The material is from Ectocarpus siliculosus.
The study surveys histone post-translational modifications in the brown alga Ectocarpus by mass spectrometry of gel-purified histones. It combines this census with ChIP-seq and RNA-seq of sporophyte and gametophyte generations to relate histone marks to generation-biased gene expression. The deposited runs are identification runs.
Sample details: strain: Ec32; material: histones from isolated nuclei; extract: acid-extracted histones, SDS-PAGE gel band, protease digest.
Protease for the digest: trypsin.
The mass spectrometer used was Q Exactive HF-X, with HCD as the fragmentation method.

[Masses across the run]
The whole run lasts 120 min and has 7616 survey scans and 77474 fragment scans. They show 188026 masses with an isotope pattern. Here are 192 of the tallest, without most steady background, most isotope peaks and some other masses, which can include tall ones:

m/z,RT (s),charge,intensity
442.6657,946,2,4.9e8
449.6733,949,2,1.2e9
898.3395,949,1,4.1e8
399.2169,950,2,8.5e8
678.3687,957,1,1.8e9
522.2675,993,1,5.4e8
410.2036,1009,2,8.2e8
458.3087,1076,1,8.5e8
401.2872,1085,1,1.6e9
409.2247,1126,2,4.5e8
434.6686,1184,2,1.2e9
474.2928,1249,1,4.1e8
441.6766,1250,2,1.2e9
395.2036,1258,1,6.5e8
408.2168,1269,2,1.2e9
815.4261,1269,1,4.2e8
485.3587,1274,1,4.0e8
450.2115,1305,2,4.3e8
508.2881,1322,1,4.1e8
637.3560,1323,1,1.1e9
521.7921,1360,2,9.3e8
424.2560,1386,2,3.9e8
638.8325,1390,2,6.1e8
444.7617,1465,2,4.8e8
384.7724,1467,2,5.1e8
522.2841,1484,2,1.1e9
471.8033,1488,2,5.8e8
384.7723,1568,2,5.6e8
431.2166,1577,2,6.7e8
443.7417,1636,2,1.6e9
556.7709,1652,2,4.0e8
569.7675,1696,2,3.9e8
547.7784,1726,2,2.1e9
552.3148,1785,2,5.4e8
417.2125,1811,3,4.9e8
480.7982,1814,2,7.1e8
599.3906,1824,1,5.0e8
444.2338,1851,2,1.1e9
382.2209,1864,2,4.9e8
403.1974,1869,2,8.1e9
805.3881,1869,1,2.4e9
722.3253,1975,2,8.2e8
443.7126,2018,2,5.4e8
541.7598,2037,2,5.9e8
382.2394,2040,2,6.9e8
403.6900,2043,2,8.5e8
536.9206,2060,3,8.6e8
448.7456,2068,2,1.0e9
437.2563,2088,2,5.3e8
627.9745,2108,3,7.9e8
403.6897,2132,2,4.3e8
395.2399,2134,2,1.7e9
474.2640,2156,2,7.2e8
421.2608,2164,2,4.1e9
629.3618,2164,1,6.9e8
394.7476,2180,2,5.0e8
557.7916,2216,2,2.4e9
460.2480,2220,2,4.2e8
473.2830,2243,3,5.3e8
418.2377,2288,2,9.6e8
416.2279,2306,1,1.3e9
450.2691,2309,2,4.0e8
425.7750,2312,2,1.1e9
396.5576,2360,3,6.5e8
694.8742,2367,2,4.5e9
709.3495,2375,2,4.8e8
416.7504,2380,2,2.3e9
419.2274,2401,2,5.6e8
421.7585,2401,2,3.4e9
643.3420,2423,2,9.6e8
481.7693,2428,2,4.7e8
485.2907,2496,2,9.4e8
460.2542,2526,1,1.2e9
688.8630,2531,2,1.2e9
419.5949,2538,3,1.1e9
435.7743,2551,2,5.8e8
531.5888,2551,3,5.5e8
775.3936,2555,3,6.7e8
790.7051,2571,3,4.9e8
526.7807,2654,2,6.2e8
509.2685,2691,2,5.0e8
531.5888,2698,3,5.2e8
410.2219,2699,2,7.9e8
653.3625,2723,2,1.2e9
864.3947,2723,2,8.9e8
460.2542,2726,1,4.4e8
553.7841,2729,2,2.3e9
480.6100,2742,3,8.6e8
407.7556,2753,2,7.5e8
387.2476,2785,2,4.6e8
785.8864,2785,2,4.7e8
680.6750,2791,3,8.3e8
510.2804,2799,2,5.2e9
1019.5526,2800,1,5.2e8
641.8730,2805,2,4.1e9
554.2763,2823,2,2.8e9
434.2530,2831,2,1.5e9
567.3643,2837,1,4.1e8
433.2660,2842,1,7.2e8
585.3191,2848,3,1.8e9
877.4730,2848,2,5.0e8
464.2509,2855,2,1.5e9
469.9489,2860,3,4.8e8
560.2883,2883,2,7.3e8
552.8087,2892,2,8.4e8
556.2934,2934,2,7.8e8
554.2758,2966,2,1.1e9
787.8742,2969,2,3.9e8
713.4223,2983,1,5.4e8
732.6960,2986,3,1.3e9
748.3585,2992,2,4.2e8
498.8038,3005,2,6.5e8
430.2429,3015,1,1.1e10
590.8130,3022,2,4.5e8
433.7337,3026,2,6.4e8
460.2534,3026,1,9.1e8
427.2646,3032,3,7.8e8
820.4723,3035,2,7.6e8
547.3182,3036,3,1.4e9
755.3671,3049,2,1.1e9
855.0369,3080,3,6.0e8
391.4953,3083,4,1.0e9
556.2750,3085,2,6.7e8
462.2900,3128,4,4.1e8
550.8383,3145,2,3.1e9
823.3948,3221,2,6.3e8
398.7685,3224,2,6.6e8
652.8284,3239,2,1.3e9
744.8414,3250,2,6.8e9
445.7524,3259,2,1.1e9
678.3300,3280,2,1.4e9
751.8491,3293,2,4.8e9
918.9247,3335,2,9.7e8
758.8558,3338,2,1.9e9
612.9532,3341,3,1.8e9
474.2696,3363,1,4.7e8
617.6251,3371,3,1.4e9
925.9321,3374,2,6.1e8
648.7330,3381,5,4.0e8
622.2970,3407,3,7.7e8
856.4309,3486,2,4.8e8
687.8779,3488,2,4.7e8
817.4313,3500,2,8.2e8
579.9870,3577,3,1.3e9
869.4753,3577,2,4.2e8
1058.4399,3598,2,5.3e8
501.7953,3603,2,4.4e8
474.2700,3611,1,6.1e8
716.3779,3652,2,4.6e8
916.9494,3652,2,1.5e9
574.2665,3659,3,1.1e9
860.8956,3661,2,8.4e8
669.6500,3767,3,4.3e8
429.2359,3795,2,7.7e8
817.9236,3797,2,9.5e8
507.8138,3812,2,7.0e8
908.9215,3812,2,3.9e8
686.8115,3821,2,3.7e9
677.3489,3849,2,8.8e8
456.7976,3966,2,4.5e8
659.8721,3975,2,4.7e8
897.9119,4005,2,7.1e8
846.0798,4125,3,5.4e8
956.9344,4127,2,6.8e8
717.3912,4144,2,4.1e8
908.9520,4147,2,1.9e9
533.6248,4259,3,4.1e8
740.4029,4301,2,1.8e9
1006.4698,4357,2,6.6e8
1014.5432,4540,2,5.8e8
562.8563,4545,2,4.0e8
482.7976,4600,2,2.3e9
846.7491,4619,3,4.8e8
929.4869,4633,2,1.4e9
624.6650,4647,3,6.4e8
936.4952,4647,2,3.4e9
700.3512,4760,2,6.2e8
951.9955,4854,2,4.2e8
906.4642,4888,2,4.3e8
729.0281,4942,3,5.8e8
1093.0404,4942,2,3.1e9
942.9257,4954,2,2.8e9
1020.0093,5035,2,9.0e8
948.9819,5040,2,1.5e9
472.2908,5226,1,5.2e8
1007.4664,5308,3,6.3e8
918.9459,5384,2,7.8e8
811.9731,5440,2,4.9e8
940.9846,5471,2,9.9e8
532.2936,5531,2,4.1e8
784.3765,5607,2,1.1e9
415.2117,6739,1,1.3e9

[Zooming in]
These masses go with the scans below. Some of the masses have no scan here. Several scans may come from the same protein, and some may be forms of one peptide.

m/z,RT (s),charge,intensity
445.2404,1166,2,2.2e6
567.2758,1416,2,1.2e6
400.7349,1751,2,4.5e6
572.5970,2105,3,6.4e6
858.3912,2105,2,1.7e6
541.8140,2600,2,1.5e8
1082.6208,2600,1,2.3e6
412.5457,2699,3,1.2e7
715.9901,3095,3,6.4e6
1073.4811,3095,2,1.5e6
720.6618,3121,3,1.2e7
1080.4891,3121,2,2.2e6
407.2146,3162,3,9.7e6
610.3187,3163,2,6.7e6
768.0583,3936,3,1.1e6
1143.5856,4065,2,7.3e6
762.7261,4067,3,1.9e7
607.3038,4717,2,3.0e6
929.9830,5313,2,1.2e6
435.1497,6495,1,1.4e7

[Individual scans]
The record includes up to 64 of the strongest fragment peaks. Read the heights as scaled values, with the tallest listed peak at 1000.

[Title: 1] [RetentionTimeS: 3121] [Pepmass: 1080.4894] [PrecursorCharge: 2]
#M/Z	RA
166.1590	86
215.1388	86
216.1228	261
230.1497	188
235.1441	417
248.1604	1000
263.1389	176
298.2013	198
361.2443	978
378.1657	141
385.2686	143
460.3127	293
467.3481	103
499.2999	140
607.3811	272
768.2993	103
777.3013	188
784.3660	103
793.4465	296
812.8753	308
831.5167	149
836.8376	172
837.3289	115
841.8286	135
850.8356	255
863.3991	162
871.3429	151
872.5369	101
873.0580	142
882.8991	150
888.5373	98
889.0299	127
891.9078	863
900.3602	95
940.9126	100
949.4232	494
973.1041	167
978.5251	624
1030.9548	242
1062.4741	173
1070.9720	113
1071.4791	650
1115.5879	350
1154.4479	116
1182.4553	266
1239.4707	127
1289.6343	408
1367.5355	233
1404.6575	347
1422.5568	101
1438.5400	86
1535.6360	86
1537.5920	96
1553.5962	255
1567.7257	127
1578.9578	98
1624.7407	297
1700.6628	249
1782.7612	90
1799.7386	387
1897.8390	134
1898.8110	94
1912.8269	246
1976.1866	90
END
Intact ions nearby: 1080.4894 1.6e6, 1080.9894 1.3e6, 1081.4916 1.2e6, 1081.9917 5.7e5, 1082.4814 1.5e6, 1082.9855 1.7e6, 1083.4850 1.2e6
Matched peaks:
m/z 248.1604: y2
m/z 361.2443: y3
m/z 460.3127: y4
m/z 607.3811: y5
m/z 793.4465: y7
m/z 978.5251: y9
m/z 1115.5879: y10
m/z 1289.6343: y11
m/z 1404.6575: y12
m/z 1567.7257: y13
m/z 784.3660: y13++
m/z 1624.7407: y14
m/z 812.8753: y14++
m/z 863.3991: y15++
m/z 891.9078: y16++
m/z 1897.8390: y17
m/z 949.4232: y17++
m/z 1030.9548: y18++
m/z 263.1389: b2
m/z 378.1657: b3
m/z 871.3429: b8
m/z 1182.4553: b10
m/z 1239.4707: b11
m/z 1367.5355: b12
m/z 1553.5962: b14
m/z 777.3013: b14++
m/z 1700.6628: b15
m/z 850.8356: b15++
m/z 1799.7386: b16
m/z 1912.8269: b17
m/z 230.1497: y2-H2O
m/z 882.8991: y16-H2O++
m/z 940.9126: y17-NH3++
m/z 768.2993: b14-H2O++
m/z 841.8286: b15-H2O++
m/z 235.1441: a2
m/z 1071.4791: precursor-H2O++
m/z 215.1388: int(LT)
Proposed peptide: VYDGTGYDC(+71.04)HGQGEFVLTK, 90%

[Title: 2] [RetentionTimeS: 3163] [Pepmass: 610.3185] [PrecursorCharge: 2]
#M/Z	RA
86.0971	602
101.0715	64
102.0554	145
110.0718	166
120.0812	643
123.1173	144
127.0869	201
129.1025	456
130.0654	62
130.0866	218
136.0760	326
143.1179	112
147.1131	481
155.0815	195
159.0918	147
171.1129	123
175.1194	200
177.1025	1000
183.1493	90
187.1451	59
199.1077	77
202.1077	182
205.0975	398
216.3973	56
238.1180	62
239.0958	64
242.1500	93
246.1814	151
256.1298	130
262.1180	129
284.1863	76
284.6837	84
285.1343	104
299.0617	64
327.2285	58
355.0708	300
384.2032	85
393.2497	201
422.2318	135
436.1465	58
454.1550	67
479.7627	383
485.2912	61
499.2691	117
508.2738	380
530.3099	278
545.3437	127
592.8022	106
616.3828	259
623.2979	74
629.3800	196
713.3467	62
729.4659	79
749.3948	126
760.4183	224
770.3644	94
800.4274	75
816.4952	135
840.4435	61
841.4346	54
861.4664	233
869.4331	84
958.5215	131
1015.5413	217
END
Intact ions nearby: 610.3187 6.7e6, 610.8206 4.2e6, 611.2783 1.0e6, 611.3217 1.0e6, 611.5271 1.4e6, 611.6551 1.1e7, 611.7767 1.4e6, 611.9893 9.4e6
Matched peaks:
m/z 147.1131: y1
m/z 246.1814: y2
m/z 393.2497: y3
m/z 530.3099: y4
m/z 629.3800: y5
m/z 760.4183: y6
m/z 861.4664: y7
m/z 958.5215: y8
m/z 479.7627: y8++
m/z 1015.5413: y9
m/z 508.2738: y9++
m/z 205.0975: b2
m/z 262.1180: b3
m/z 129.1025: y1-H2O
m/z 130.0866: y1-NH3
m/z 422.2318: y7-H2O++
m/z 499.2691: y9-H2O++
m/z 177.1025: a2
m/z 127.0869: int(GP-CO)
m/z 155.0815: int(GP)
m/z 171.1129: int(PT-CO)
m/z 199.1077: int(PT)
m/z 238.1180: int(GPT-H2O)
m/z 256.1298: int(GPT)
m/z 285.1343: int(HF)
m/z 384.2032: int(VHF)
m/z 713.3467: int(PTMVHF)
m/z 110.0718: imm H
m/z 120.0812: imm F
Proposed peptide: GFGPTMVHFVK, 99%

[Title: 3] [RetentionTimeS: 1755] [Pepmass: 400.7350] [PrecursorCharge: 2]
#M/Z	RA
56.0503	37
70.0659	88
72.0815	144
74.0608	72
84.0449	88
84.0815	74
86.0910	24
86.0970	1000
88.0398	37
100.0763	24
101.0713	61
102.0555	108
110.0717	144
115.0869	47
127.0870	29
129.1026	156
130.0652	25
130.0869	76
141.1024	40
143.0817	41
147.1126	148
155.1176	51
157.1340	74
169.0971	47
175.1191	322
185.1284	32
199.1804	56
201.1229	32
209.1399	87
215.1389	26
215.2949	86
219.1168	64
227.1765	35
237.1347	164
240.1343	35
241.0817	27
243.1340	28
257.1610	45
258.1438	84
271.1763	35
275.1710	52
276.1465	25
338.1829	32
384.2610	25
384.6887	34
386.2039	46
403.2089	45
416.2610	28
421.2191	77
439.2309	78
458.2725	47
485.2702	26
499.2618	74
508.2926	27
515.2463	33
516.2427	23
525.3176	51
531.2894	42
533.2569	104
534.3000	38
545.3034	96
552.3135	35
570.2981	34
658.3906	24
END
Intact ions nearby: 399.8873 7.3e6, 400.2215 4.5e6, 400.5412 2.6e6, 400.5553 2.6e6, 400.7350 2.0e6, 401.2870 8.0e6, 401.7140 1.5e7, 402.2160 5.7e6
Matched peaks:
m/z 175.1191: y1
m/z 416.2610: y3
m/z 545.3034: y4
m/z 658.3906: y5
m/z 143.0817: b2
m/z 271.1763: y2-NH3
m/z 115.0869: a2
m/z 84.0449: imm E-H2O
m/z 86.0970: imm L/I
m/z 101.0713: imm Q
m/z 102.0555: imm E
Proposed peptide: AALEQLR, 15%; else AAELQLR, 15%
The evidence is split between these peptides.

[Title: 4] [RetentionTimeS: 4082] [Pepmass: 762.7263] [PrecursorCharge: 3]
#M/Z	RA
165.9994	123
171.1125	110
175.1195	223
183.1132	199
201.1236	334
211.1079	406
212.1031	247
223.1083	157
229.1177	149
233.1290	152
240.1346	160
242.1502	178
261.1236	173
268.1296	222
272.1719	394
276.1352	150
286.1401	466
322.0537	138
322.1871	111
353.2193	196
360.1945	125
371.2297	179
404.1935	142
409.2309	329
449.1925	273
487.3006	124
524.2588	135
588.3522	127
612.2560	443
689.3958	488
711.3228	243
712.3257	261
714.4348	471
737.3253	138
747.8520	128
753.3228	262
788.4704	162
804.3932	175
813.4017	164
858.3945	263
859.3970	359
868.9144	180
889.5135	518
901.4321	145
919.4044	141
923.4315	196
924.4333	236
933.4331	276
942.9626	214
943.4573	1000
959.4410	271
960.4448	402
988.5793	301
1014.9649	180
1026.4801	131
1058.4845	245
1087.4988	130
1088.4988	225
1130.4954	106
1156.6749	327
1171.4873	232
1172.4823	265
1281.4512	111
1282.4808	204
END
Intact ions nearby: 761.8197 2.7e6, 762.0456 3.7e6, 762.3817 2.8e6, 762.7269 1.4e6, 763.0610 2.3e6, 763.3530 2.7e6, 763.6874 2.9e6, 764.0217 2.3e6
Matched peaks:
m/z 175.1195: y1
m/z 487.3006: y5
m/z 588.3522: y6
m/z 689.3958: y7
m/z 788.4704: y8
m/z 889.5135: y9
m/z 988.5793: y10
m/z 1156.6749: y12
m/z 276.1352: b2
m/z 404.1935: b3
m/z 919.4044: b7
m/z 1130.4954: b9
Proposed peptide: FQQWSQNPNPAVTVTTGIAAR, 99%

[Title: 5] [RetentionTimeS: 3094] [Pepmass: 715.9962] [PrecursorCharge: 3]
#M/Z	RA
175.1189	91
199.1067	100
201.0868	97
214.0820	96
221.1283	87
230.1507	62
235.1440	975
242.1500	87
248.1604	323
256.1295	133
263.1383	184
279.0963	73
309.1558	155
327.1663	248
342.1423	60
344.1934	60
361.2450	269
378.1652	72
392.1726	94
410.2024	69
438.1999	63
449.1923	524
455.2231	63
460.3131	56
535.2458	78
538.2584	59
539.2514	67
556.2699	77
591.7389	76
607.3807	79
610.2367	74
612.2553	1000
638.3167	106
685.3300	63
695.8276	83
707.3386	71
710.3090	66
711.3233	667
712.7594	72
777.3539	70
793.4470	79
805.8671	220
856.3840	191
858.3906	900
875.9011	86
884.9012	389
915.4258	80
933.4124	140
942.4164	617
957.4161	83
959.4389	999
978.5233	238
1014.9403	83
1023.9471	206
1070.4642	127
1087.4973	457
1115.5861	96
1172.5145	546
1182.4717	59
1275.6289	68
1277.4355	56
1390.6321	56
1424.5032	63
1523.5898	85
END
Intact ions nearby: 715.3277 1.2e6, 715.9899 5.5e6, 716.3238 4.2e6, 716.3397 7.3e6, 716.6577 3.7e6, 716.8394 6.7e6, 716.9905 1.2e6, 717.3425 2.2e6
Compared with scan 1, this peptide measures about 14.00 Da lighter. Shared peaks include scan 1's b3, y2, y3, y4, y5, y7, y9 and y10. Moved by the same mass, divided by the ion's charge: scan 1's y11 to 1275.6289, y12 to 1390.6321, y13++ to 777.3539, y14++ to 805.8671, y15++ to 856.3840.
Matched peaks:
m/z 248.1604: y2
m/z 361.2450: y3
m/z 460.3131: y4
m/z 607.3807: y5
m/z 793.4470: y7
m/z 978.5233: y9
m/z 1115.5861: y10
m/z 1275.6289: y11
m/z 638.3167: y11++
m/z 1390.6321: y12
m/z 695.8276: y12++
m/z 777.3539: y13++
m/z 805.8671: y14++
m/z 856.3840: y15++
m/z 884.9012: y16++
m/z 942.4164: y17++
m/z 1023.9471: y18++
m/z 263.1383: b2
m/z 378.1652: b3
m/z 230.1507: y2-H2O
m/z 875.9011: y16-H2O++
m/z 933.4124: y17-H2O++
m/z 1014.9403: y18-H2O++
m/z 235.1440: a2
m/z 710.3090: precursor-NH3+++
Proposed peptide: VYDGTGYDC(+57.02)HGQGEFVLTK, 90%

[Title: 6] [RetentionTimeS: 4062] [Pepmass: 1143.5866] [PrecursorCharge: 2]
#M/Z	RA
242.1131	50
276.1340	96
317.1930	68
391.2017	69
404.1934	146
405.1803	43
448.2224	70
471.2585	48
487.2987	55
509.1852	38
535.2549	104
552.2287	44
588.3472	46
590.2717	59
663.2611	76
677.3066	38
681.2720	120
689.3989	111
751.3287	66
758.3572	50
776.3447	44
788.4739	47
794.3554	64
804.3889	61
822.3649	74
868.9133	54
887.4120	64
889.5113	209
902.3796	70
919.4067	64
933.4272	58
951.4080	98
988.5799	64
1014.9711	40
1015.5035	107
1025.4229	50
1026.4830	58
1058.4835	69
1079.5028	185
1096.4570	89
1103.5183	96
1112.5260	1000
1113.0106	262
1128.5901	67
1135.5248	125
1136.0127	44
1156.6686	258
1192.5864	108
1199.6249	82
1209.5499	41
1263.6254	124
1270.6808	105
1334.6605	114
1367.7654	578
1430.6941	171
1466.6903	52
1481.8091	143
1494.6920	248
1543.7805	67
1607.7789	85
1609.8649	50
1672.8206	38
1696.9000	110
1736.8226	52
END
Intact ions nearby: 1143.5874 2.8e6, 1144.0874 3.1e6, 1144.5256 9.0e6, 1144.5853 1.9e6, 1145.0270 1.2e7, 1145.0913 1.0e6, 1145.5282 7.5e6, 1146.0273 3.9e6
Same neutral mass as scan 4, in a different charge state and at about the same time. The peaks in common include that scan's b3, b7, y5, y6, y7, y9, y10 and y12.
Matched peaks:
m/z 317.1930: y3
m/z 487.2987: y5
m/z 588.3472: y6
m/z 689.3989: y7
m/z 889.5113: y9
m/z 988.5799: y10
m/z 1156.6686: y12
m/z 1367.7654: y14
m/z 1481.8091: y15
m/z 1609.8649: y16
m/z 1696.9000: y17
m/z 276.1340: b2
m/z 404.1934: b3
m/z 590.2717: b4
m/z 677.3066: b5
m/z 919.4067: b7
m/z 902.3796: b7-NH3
m/z 1209.5499: b10-H2O
Proposed peptide: FQQWSQNPNPAVTVTTGIAAR, 99%
Probably co-isolated: ATSYEEIC(+57.02)AAIKEASESGPM(+15.99)K, 2+, precursor 1144.52. Ions: y3 391.2017, y4 448.2224, y5 535.2549, b5 552.2287, b6 681.2720, y7 751.3287, b7 794.3554, y8 822.3649, y9 951.4080, b9 1025.4229, y10 1079.5028, b10 1096.4570, y11 1192.5864, y12 1263.6254, y13 1334.6605, b13 1466.6903, y14 1494.6920, y15 1607.7789, y16 1736.8226

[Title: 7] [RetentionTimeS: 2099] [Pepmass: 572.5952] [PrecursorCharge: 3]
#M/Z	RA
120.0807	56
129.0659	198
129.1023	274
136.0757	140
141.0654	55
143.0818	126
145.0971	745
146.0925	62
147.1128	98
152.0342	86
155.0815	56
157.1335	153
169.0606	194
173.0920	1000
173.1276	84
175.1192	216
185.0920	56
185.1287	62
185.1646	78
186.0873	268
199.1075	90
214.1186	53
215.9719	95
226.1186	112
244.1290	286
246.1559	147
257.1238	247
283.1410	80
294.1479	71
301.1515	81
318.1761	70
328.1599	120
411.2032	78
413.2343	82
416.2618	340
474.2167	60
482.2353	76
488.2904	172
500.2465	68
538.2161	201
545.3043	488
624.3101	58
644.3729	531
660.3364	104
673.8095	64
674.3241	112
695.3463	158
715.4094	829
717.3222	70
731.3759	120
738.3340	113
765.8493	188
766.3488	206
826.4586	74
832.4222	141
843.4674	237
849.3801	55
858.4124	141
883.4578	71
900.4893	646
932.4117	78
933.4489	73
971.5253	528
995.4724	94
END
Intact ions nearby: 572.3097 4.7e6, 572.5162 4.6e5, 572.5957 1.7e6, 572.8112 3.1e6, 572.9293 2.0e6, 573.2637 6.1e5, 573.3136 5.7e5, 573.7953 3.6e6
Matched peaks:
m/z 175.1192: y1
m/z 624.3101: y5
m/z 695.3463: y6
m/z 858.4124: y7
m/z 995.4724: y8
m/z 673.8095: y11++
m/z 717.3222: y12++
m/z 765.8493: y13++
m/z 186.0873: b2
m/z 283.1410: b3
m/z 169.0606: b2-NH3
m/z 136.0757: imm Y
m/z 766.3488: y13++ M+1
Proposed peptide: GQPSSYTHYATQYGR, 90%

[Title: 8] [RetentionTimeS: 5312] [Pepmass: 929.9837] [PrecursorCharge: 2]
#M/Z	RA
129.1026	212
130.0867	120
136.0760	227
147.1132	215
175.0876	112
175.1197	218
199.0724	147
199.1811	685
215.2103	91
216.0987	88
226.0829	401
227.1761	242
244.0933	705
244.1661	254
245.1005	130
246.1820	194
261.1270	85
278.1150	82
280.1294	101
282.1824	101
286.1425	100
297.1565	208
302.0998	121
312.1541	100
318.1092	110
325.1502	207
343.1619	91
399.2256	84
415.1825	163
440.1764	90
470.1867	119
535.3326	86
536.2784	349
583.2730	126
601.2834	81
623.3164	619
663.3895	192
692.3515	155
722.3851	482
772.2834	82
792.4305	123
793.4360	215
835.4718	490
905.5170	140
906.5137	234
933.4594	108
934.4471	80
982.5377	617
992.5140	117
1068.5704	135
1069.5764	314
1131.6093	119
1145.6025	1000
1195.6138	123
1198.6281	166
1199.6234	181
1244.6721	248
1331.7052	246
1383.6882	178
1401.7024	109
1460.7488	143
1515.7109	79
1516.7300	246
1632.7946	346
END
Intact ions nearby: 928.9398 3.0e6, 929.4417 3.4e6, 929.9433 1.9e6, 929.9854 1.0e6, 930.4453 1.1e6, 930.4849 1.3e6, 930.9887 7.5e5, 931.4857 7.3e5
Matched peaks:
m/z 175.1197: y1
m/z 623.3164: y5
m/z 722.3851: y6
m/z 835.4718: y7
m/z 982.5377: y8
m/z 1145.6025: y9
m/z 1244.6721: y10
m/z 1331.7052: y11
m/z 1460.7488: y12
m/z 1632.7946: y14
m/z 227.1761: b2
m/z 399.2256: b4
m/z 199.1811: a2
m/z 286.1425: int(IGD)
m/z 302.0998: int(GDE)
m/z 415.1825: int(IGDE)
m/z 136.0760: imm Y
Proposed peptide: LIGDESVYFIVSPYTR, 99%

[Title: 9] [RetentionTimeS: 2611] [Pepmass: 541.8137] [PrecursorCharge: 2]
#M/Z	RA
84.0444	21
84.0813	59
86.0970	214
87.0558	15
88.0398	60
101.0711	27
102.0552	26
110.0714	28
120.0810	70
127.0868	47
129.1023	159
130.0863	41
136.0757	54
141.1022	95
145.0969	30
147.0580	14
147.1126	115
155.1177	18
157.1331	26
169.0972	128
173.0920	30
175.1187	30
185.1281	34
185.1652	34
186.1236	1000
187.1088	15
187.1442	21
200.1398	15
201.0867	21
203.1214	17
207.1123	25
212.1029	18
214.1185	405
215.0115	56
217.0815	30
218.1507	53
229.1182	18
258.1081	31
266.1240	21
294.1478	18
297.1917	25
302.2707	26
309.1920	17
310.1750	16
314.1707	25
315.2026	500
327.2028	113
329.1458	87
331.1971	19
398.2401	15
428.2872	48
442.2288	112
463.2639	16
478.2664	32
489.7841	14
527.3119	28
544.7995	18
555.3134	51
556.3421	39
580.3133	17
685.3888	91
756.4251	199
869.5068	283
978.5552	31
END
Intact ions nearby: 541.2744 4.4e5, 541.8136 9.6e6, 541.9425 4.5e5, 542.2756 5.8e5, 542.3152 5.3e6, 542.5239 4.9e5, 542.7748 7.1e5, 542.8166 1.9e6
Matched peaks:
m/z 147.1126: y1
m/z 218.1507: y2
m/z 315.2026: y3
m/z 428.2872: y4
m/z 556.3421: y5
m/z 685.3888: y6
m/z 756.4251: y7
m/z 869.5068: y8
m/z 214.1185: b2
m/z 327.2028: b3
m/z 398.2401: b4
m/z 129.1023: y1-H2O
m/z 130.0863: y1-NH3
m/z 200.1398: y2-H2O
m/z 297.1917: y3-H2O
m/z 309.1920: b3-H2O
m/z 310.1750: b3-NH3
m/z 87.0558: a1
m/z 186.1236: a2
m/z 141.1022: int(PA-CO)
m/z 157.1331: int(LA-CO)
m/z 169.0972: int(PA)
m/z 173.0920: int(AE-CO)
m/z 185.1281: int(LA)
m/z 201.0867: int(AE)
m/z 258.1081: int(EQ)
m/z 314.1707: int(LAE)
m/z 329.1458: int(AEQ)
m/z 442.2288: int(LAEQ)
m/z 84.0444: imm E-H2O
m/z 84.0813: imm K-NH3
m/z 86.0970: imm L/I
m/z 101.0711: imm Q
m/z 102.0552: imm E
Proposed peptide: NVLAEQIPAK, 99%

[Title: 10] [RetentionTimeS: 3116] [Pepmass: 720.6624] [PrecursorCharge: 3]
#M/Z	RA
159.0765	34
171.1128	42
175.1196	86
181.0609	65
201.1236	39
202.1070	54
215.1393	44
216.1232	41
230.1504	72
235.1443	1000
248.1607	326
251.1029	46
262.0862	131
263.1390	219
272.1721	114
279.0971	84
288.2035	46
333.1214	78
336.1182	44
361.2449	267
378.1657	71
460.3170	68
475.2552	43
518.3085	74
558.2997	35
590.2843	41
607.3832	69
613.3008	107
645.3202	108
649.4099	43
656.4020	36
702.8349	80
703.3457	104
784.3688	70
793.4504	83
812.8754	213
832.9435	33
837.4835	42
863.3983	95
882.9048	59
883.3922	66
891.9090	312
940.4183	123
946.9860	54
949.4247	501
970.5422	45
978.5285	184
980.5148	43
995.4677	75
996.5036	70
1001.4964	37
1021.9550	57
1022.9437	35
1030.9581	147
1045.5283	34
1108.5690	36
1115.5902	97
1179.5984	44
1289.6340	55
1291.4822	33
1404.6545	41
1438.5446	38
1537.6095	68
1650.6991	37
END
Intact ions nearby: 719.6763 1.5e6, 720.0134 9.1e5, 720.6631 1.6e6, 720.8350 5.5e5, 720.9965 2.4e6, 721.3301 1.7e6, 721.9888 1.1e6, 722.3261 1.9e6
Same neutral mass as scan 1, in a different charge state and at about the same time. Shared peaks include scan 1's y11, y12, y13++, y14++, y15++, y16++, y17++ and y18++.
Matched peaks:
m/z 248.1607: y2
m/z 361.2449: y3
m/z 460.3170: y4
m/z 607.3832: y5
m/z 793.4504: y7
m/z 978.5285: y9
m/z 1115.5902: y10
m/z 558.2997: y10++
m/z 1289.6340: y11
m/z 645.3202: y11++
m/z 1404.6545: y12
m/z 702.8349: y12++
m/z 784.3688: y13++
m/z 812.8754: y14++
m/z 863.3983: y15++
m/z 891.9090: y16++
m/z 949.4247: y17++
m/z 1030.9581: y18++
m/z 263.1390: b2
m/z 378.1657: b3
m/z 230.1504: y2-H2O
m/z 882.9048: y16-H2O++
m/z 883.3922: y16-NH3++
m/z 940.4183: y17-H2O++
m/z 1021.9550: y18-H2O++
m/z 235.1443: a2
m/z 159.0765: int(GT)
m/z 215.1393: int(LT)
m/z 251.1029: int(YD-CO)
m/z 279.0971: int(YD)
m/z 336.1182: int(YDG)
Proposed peptide: VYDGTGYDC(+71.04)HGQGEFVLTK, 90%

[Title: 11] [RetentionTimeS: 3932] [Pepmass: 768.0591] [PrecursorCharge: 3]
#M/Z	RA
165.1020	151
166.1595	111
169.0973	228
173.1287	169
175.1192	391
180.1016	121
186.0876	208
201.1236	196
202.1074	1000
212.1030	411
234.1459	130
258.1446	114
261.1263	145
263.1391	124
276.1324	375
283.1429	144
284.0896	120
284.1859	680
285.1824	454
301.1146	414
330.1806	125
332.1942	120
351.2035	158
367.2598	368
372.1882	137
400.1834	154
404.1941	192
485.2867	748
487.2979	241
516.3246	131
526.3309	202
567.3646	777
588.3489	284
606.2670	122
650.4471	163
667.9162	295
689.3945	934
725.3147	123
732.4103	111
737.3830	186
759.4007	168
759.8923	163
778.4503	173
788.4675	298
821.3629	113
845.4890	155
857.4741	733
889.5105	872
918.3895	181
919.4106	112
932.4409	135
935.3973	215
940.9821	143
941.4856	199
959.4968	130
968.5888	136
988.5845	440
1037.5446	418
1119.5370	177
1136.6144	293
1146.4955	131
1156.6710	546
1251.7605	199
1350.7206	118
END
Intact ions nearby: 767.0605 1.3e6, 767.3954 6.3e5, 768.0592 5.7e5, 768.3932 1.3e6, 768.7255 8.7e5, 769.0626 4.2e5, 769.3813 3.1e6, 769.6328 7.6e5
Against scan 6, the neutral mass is about 16.00 Da heavier. Shared peaks include scan 6's b2, b3, y5, y6, y7, y9, y10 and y12. Moved by the same mass: scan 6's b4 to 606.2670, b7 to 935.3973.
Matched peaks:
m/z 175.1192: y1
m/z 487.2979: y5
m/z 588.3489: y6
m/z 689.3945: y7
m/z 788.4675: y8
m/z 889.5105: y9
m/z 988.5845: y10
m/z 1156.6710: y12
m/z 276.1324: b2
m/z 404.1941: b3
m/z 606.2670: b4
m/z 821.3629: b6
m/z 935.3973: b7
m/z 1146.4955: b9
m/z 1350.7206: y14-NH3
m/z 732.4103: y15-H2O++
m/z 940.9821: y18-H2O++
m/z 941.4856: y18-NH3++
m/z 283.1429: int(NPA)
Proposed peptide: FQQW(+15.99)SQNPNPAVTVTTGIAAR, 90%

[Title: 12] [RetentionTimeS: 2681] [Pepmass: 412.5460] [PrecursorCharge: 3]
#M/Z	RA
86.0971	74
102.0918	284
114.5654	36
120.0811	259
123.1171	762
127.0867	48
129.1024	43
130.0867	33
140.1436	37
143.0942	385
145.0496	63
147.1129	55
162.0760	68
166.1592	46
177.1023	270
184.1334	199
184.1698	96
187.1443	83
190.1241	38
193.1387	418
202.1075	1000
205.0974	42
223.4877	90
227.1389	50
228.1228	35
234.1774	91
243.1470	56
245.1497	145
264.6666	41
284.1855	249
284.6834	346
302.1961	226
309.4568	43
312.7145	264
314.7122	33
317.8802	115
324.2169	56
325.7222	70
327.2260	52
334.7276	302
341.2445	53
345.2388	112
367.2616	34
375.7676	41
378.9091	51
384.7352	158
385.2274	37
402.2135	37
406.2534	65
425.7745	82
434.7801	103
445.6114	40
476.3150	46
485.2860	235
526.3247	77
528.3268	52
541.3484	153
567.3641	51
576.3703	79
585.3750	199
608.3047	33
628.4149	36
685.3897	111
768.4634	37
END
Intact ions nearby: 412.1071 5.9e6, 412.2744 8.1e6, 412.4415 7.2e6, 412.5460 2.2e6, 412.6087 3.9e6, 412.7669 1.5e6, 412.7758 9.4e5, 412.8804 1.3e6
Matched peaks:
m/z 147.1129: y1
m/z 205.0974: b2
m/z 129.1024: y1-H2O
m/z 130.0867: y1-NH3
m/z 177.1023: a2
m/z 120.0811: imm F
Proposed peptide: GFGPTM(+15.99)VHFVK, 60%

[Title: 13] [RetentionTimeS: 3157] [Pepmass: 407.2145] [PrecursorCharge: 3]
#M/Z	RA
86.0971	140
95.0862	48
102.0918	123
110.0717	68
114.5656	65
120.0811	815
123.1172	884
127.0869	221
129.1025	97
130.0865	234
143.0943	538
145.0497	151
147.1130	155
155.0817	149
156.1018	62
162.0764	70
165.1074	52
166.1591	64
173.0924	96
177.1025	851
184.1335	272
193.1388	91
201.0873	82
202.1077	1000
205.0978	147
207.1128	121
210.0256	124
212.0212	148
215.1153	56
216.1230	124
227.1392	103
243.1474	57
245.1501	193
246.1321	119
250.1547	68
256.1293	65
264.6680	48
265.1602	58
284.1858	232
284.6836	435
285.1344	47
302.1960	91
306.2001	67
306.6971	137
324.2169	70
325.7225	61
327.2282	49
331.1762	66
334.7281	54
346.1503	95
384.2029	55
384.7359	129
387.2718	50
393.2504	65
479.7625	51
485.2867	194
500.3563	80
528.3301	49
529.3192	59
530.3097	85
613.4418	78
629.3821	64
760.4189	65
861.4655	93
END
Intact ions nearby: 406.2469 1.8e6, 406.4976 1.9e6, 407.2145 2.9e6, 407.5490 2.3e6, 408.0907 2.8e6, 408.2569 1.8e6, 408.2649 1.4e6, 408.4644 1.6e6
Same neutral mass as scan 2, in a different charge state and at about the same time. Recurring here: scan 2's b2, y1, y3, y4, y5, y6, y7 and y8++.
Matched peaks:
m/z 147.1130: y1
m/z 393.2504: y3
m/z 530.3097: y4
m/z 629.3821: y5
m/z 760.4189: y6
m/z 861.4655: y7
m/z 479.7625: y8++
m/z 205.0978: b2
m/z 129.1025: y1-H2O
m/z 130.0865: y1-NH3
m/z 177.1025: a2
m/z 256.1293: int(GPT)
m/z 384.2029: int(VHF)
m/z 110.0717: imm H
m/z 120.0811: imm F
Proposed peptide: GFGPTMVHFVK, 99%

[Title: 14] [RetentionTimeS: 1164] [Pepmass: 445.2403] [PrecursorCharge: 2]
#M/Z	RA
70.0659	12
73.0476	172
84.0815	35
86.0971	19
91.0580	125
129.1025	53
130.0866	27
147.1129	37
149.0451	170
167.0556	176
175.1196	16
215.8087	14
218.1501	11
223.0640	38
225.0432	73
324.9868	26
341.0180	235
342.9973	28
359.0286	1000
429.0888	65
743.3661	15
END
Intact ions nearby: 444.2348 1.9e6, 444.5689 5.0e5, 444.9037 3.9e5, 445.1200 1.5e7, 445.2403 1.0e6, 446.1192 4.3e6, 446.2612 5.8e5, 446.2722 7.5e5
Matched peaks:
m/z 147.1129: y1
m/z 743.3661: b7
m/z 129.1025: y1-H2O
m/z 130.0866: y1-NH3
m/z 84.0815: imm K-NH3
m/z 86.0971: imm L/I
Proposed peptide: SDRVLGDK, 60%

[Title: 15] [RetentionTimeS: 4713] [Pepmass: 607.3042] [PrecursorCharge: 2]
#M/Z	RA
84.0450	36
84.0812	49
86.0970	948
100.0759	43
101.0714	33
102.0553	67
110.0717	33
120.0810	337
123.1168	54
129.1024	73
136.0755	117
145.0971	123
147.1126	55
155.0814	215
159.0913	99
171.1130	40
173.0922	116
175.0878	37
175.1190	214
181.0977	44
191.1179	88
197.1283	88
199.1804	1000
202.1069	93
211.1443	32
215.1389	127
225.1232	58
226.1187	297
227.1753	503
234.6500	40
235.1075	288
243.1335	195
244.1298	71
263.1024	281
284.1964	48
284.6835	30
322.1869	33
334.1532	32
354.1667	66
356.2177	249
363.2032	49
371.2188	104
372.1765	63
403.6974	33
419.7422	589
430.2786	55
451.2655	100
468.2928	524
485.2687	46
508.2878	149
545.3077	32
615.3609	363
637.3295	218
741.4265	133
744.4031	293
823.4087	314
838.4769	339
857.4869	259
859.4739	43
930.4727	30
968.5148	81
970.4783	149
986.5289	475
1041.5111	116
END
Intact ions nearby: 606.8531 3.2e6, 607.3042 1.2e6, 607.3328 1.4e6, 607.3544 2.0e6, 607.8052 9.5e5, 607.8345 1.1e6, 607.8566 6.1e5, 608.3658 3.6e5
Matched peaks:
m/z 175.1190: y1
m/z 322.1869: y2
m/z 508.2878: y4
m/z 637.3295: y5
m/z 823.4087: y6
m/z 970.4783: y7
m/z 1041.5111: y8
m/z 173.0922: b2
m/z 244.1298: b3
m/z 403.6974: y6-NH3++
m/z 155.0814: b2-H2O
m/z 226.1187: b3-H2O
m/z 145.0971: a2
m/z 84.0450: imm E-H2O
m/z 102.0553: imm E
m/z 120.0810: imm F
m/z 159.0913: imm W
Proposed peptide: ATAFWESVFR, 99%
Probably co-isolated: LIELEFPPVR, 2+, precursor 606.85. Ions: b2 227.1753, b3 356.2177, y4 468.2928, y5 615.3609, y6 744.4031, y7 857.4869, y8 986.5289

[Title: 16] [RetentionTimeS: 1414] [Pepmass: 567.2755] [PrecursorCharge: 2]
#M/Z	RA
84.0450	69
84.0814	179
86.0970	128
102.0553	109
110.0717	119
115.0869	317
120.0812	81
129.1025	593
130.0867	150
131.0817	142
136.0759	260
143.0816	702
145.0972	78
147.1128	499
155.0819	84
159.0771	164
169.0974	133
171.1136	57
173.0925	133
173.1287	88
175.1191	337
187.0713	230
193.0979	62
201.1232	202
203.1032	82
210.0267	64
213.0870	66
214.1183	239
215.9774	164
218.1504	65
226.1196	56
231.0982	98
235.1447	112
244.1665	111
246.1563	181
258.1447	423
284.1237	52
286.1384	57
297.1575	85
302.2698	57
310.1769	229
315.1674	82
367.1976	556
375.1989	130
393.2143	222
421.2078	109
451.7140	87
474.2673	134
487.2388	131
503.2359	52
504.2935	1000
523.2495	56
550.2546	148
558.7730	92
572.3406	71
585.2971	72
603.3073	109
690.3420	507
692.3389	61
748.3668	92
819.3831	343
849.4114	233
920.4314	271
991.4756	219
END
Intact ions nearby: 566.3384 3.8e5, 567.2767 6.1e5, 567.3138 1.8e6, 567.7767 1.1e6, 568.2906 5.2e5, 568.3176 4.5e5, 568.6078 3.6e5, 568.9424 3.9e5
Matched peaks:
m/z 175.1191: y1
m/z 246.1563: y2
m/z 375.1989: y3
m/z 474.2673: y4
m/z 603.3073: y5
m/z 690.3420: y6
m/z 819.3831: y7
m/z 920.4314: y8
m/z 991.4756: y9
m/z 143.0816: b2
m/z 214.1183: b3
m/z 315.1674: b4
m/z 585.2971: y5-H2O
m/z 451.7140: y8-H2O++
m/z 297.1575: b4-H2O
m/z 115.0869: a2
m/z 84.0450: imm E-H2O
m/z 102.0553: imm E
Proposed peptide: AAATESEVQ(+0.98)AR, 99%

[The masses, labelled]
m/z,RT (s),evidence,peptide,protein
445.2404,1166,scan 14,SDRVLGDK (uncertain),"WSC domain-containing protein (D8LQX7), if the peptide is right"
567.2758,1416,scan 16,AAATESEVQ(+0.98)AR,WSC domain-containing protein (D8LQX7)
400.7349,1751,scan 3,AALEQLR (only a guess),-
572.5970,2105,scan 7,GQPSSYTHYATQYGR,WSC domain-containing protein (D8LQX7)
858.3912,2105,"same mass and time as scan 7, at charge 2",GQPSSYTHYATQYGR,WSC domain-containing protein (D8LQX7)
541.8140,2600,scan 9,NVLAEQIPAK,Citrate synthase (D8LKC6)
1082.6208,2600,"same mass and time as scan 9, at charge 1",NVLAEQIPAK,Citrate synthase (D8LKC6)
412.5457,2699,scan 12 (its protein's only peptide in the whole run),GFGPTM(+15.99)VHFVK (uncertain),"Uncharacterized protein (D7G8S9), if the peptide is right (rests on one peptide)"
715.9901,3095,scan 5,VYDGTGYDC(+57.02)HGQGEFVLTK,WSC domain-containing protein (D8LQX7)
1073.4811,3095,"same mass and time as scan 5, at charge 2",VYDGTGYDC(+57.02)HGQGEFVLTK,WSC domain-containing protein (D8LQX7)
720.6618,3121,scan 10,VYDGTGYDC(+71.04)HGQGEFVLTK,WSC domain-containing protein (D8LQX7)
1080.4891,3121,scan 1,VYDGTGYDC(+71.04)HGQGEFVLTK,WSC domain-containing protein (D8LQX7)
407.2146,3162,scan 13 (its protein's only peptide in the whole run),GFGPTMVHFVK,Uncharacterized protein (D7G8S9) (rests on one peptide)
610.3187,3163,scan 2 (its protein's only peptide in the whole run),GFGPTMVHFVK,Uncharacterized protein (D7G8S9) (rests on one peptide)
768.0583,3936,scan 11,FQQW(+15.99)SQNPNPAVTVTTGIAAR,WSC domain-containing protein (D8LQX7)
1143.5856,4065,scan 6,FQQWSQNPNPAVTVTTGIAAR,WSC domain-containing protein (D8LQX7)
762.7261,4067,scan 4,FQQWSQNPNPAVTVTTGIAAR,WSC domain-containing protein (D8LQX7)
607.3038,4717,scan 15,ATAFWESVFR,Uncharacterized protein (D7FJY3)
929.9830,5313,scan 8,LIGDESVYFIVSPYTR,Uncharacterized protein (D7FJY3)
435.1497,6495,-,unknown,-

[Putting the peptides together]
- Scans 1, 4, 5, 6, 7, 10, 11 and 16: 4 peptides of WSC domain-containing protein (Esi_0061_0039, D8LQX7). These scans cover residues 12-26 and 369-419 of its 775 residues. Scan 14 may belong here too.
- Scans 8 and 15: 2 peptides of Uncharacterized protein (Esi_0138_0074, D7FJY3). These scans cover residues 65-80 and 151-160 of its 224 residues.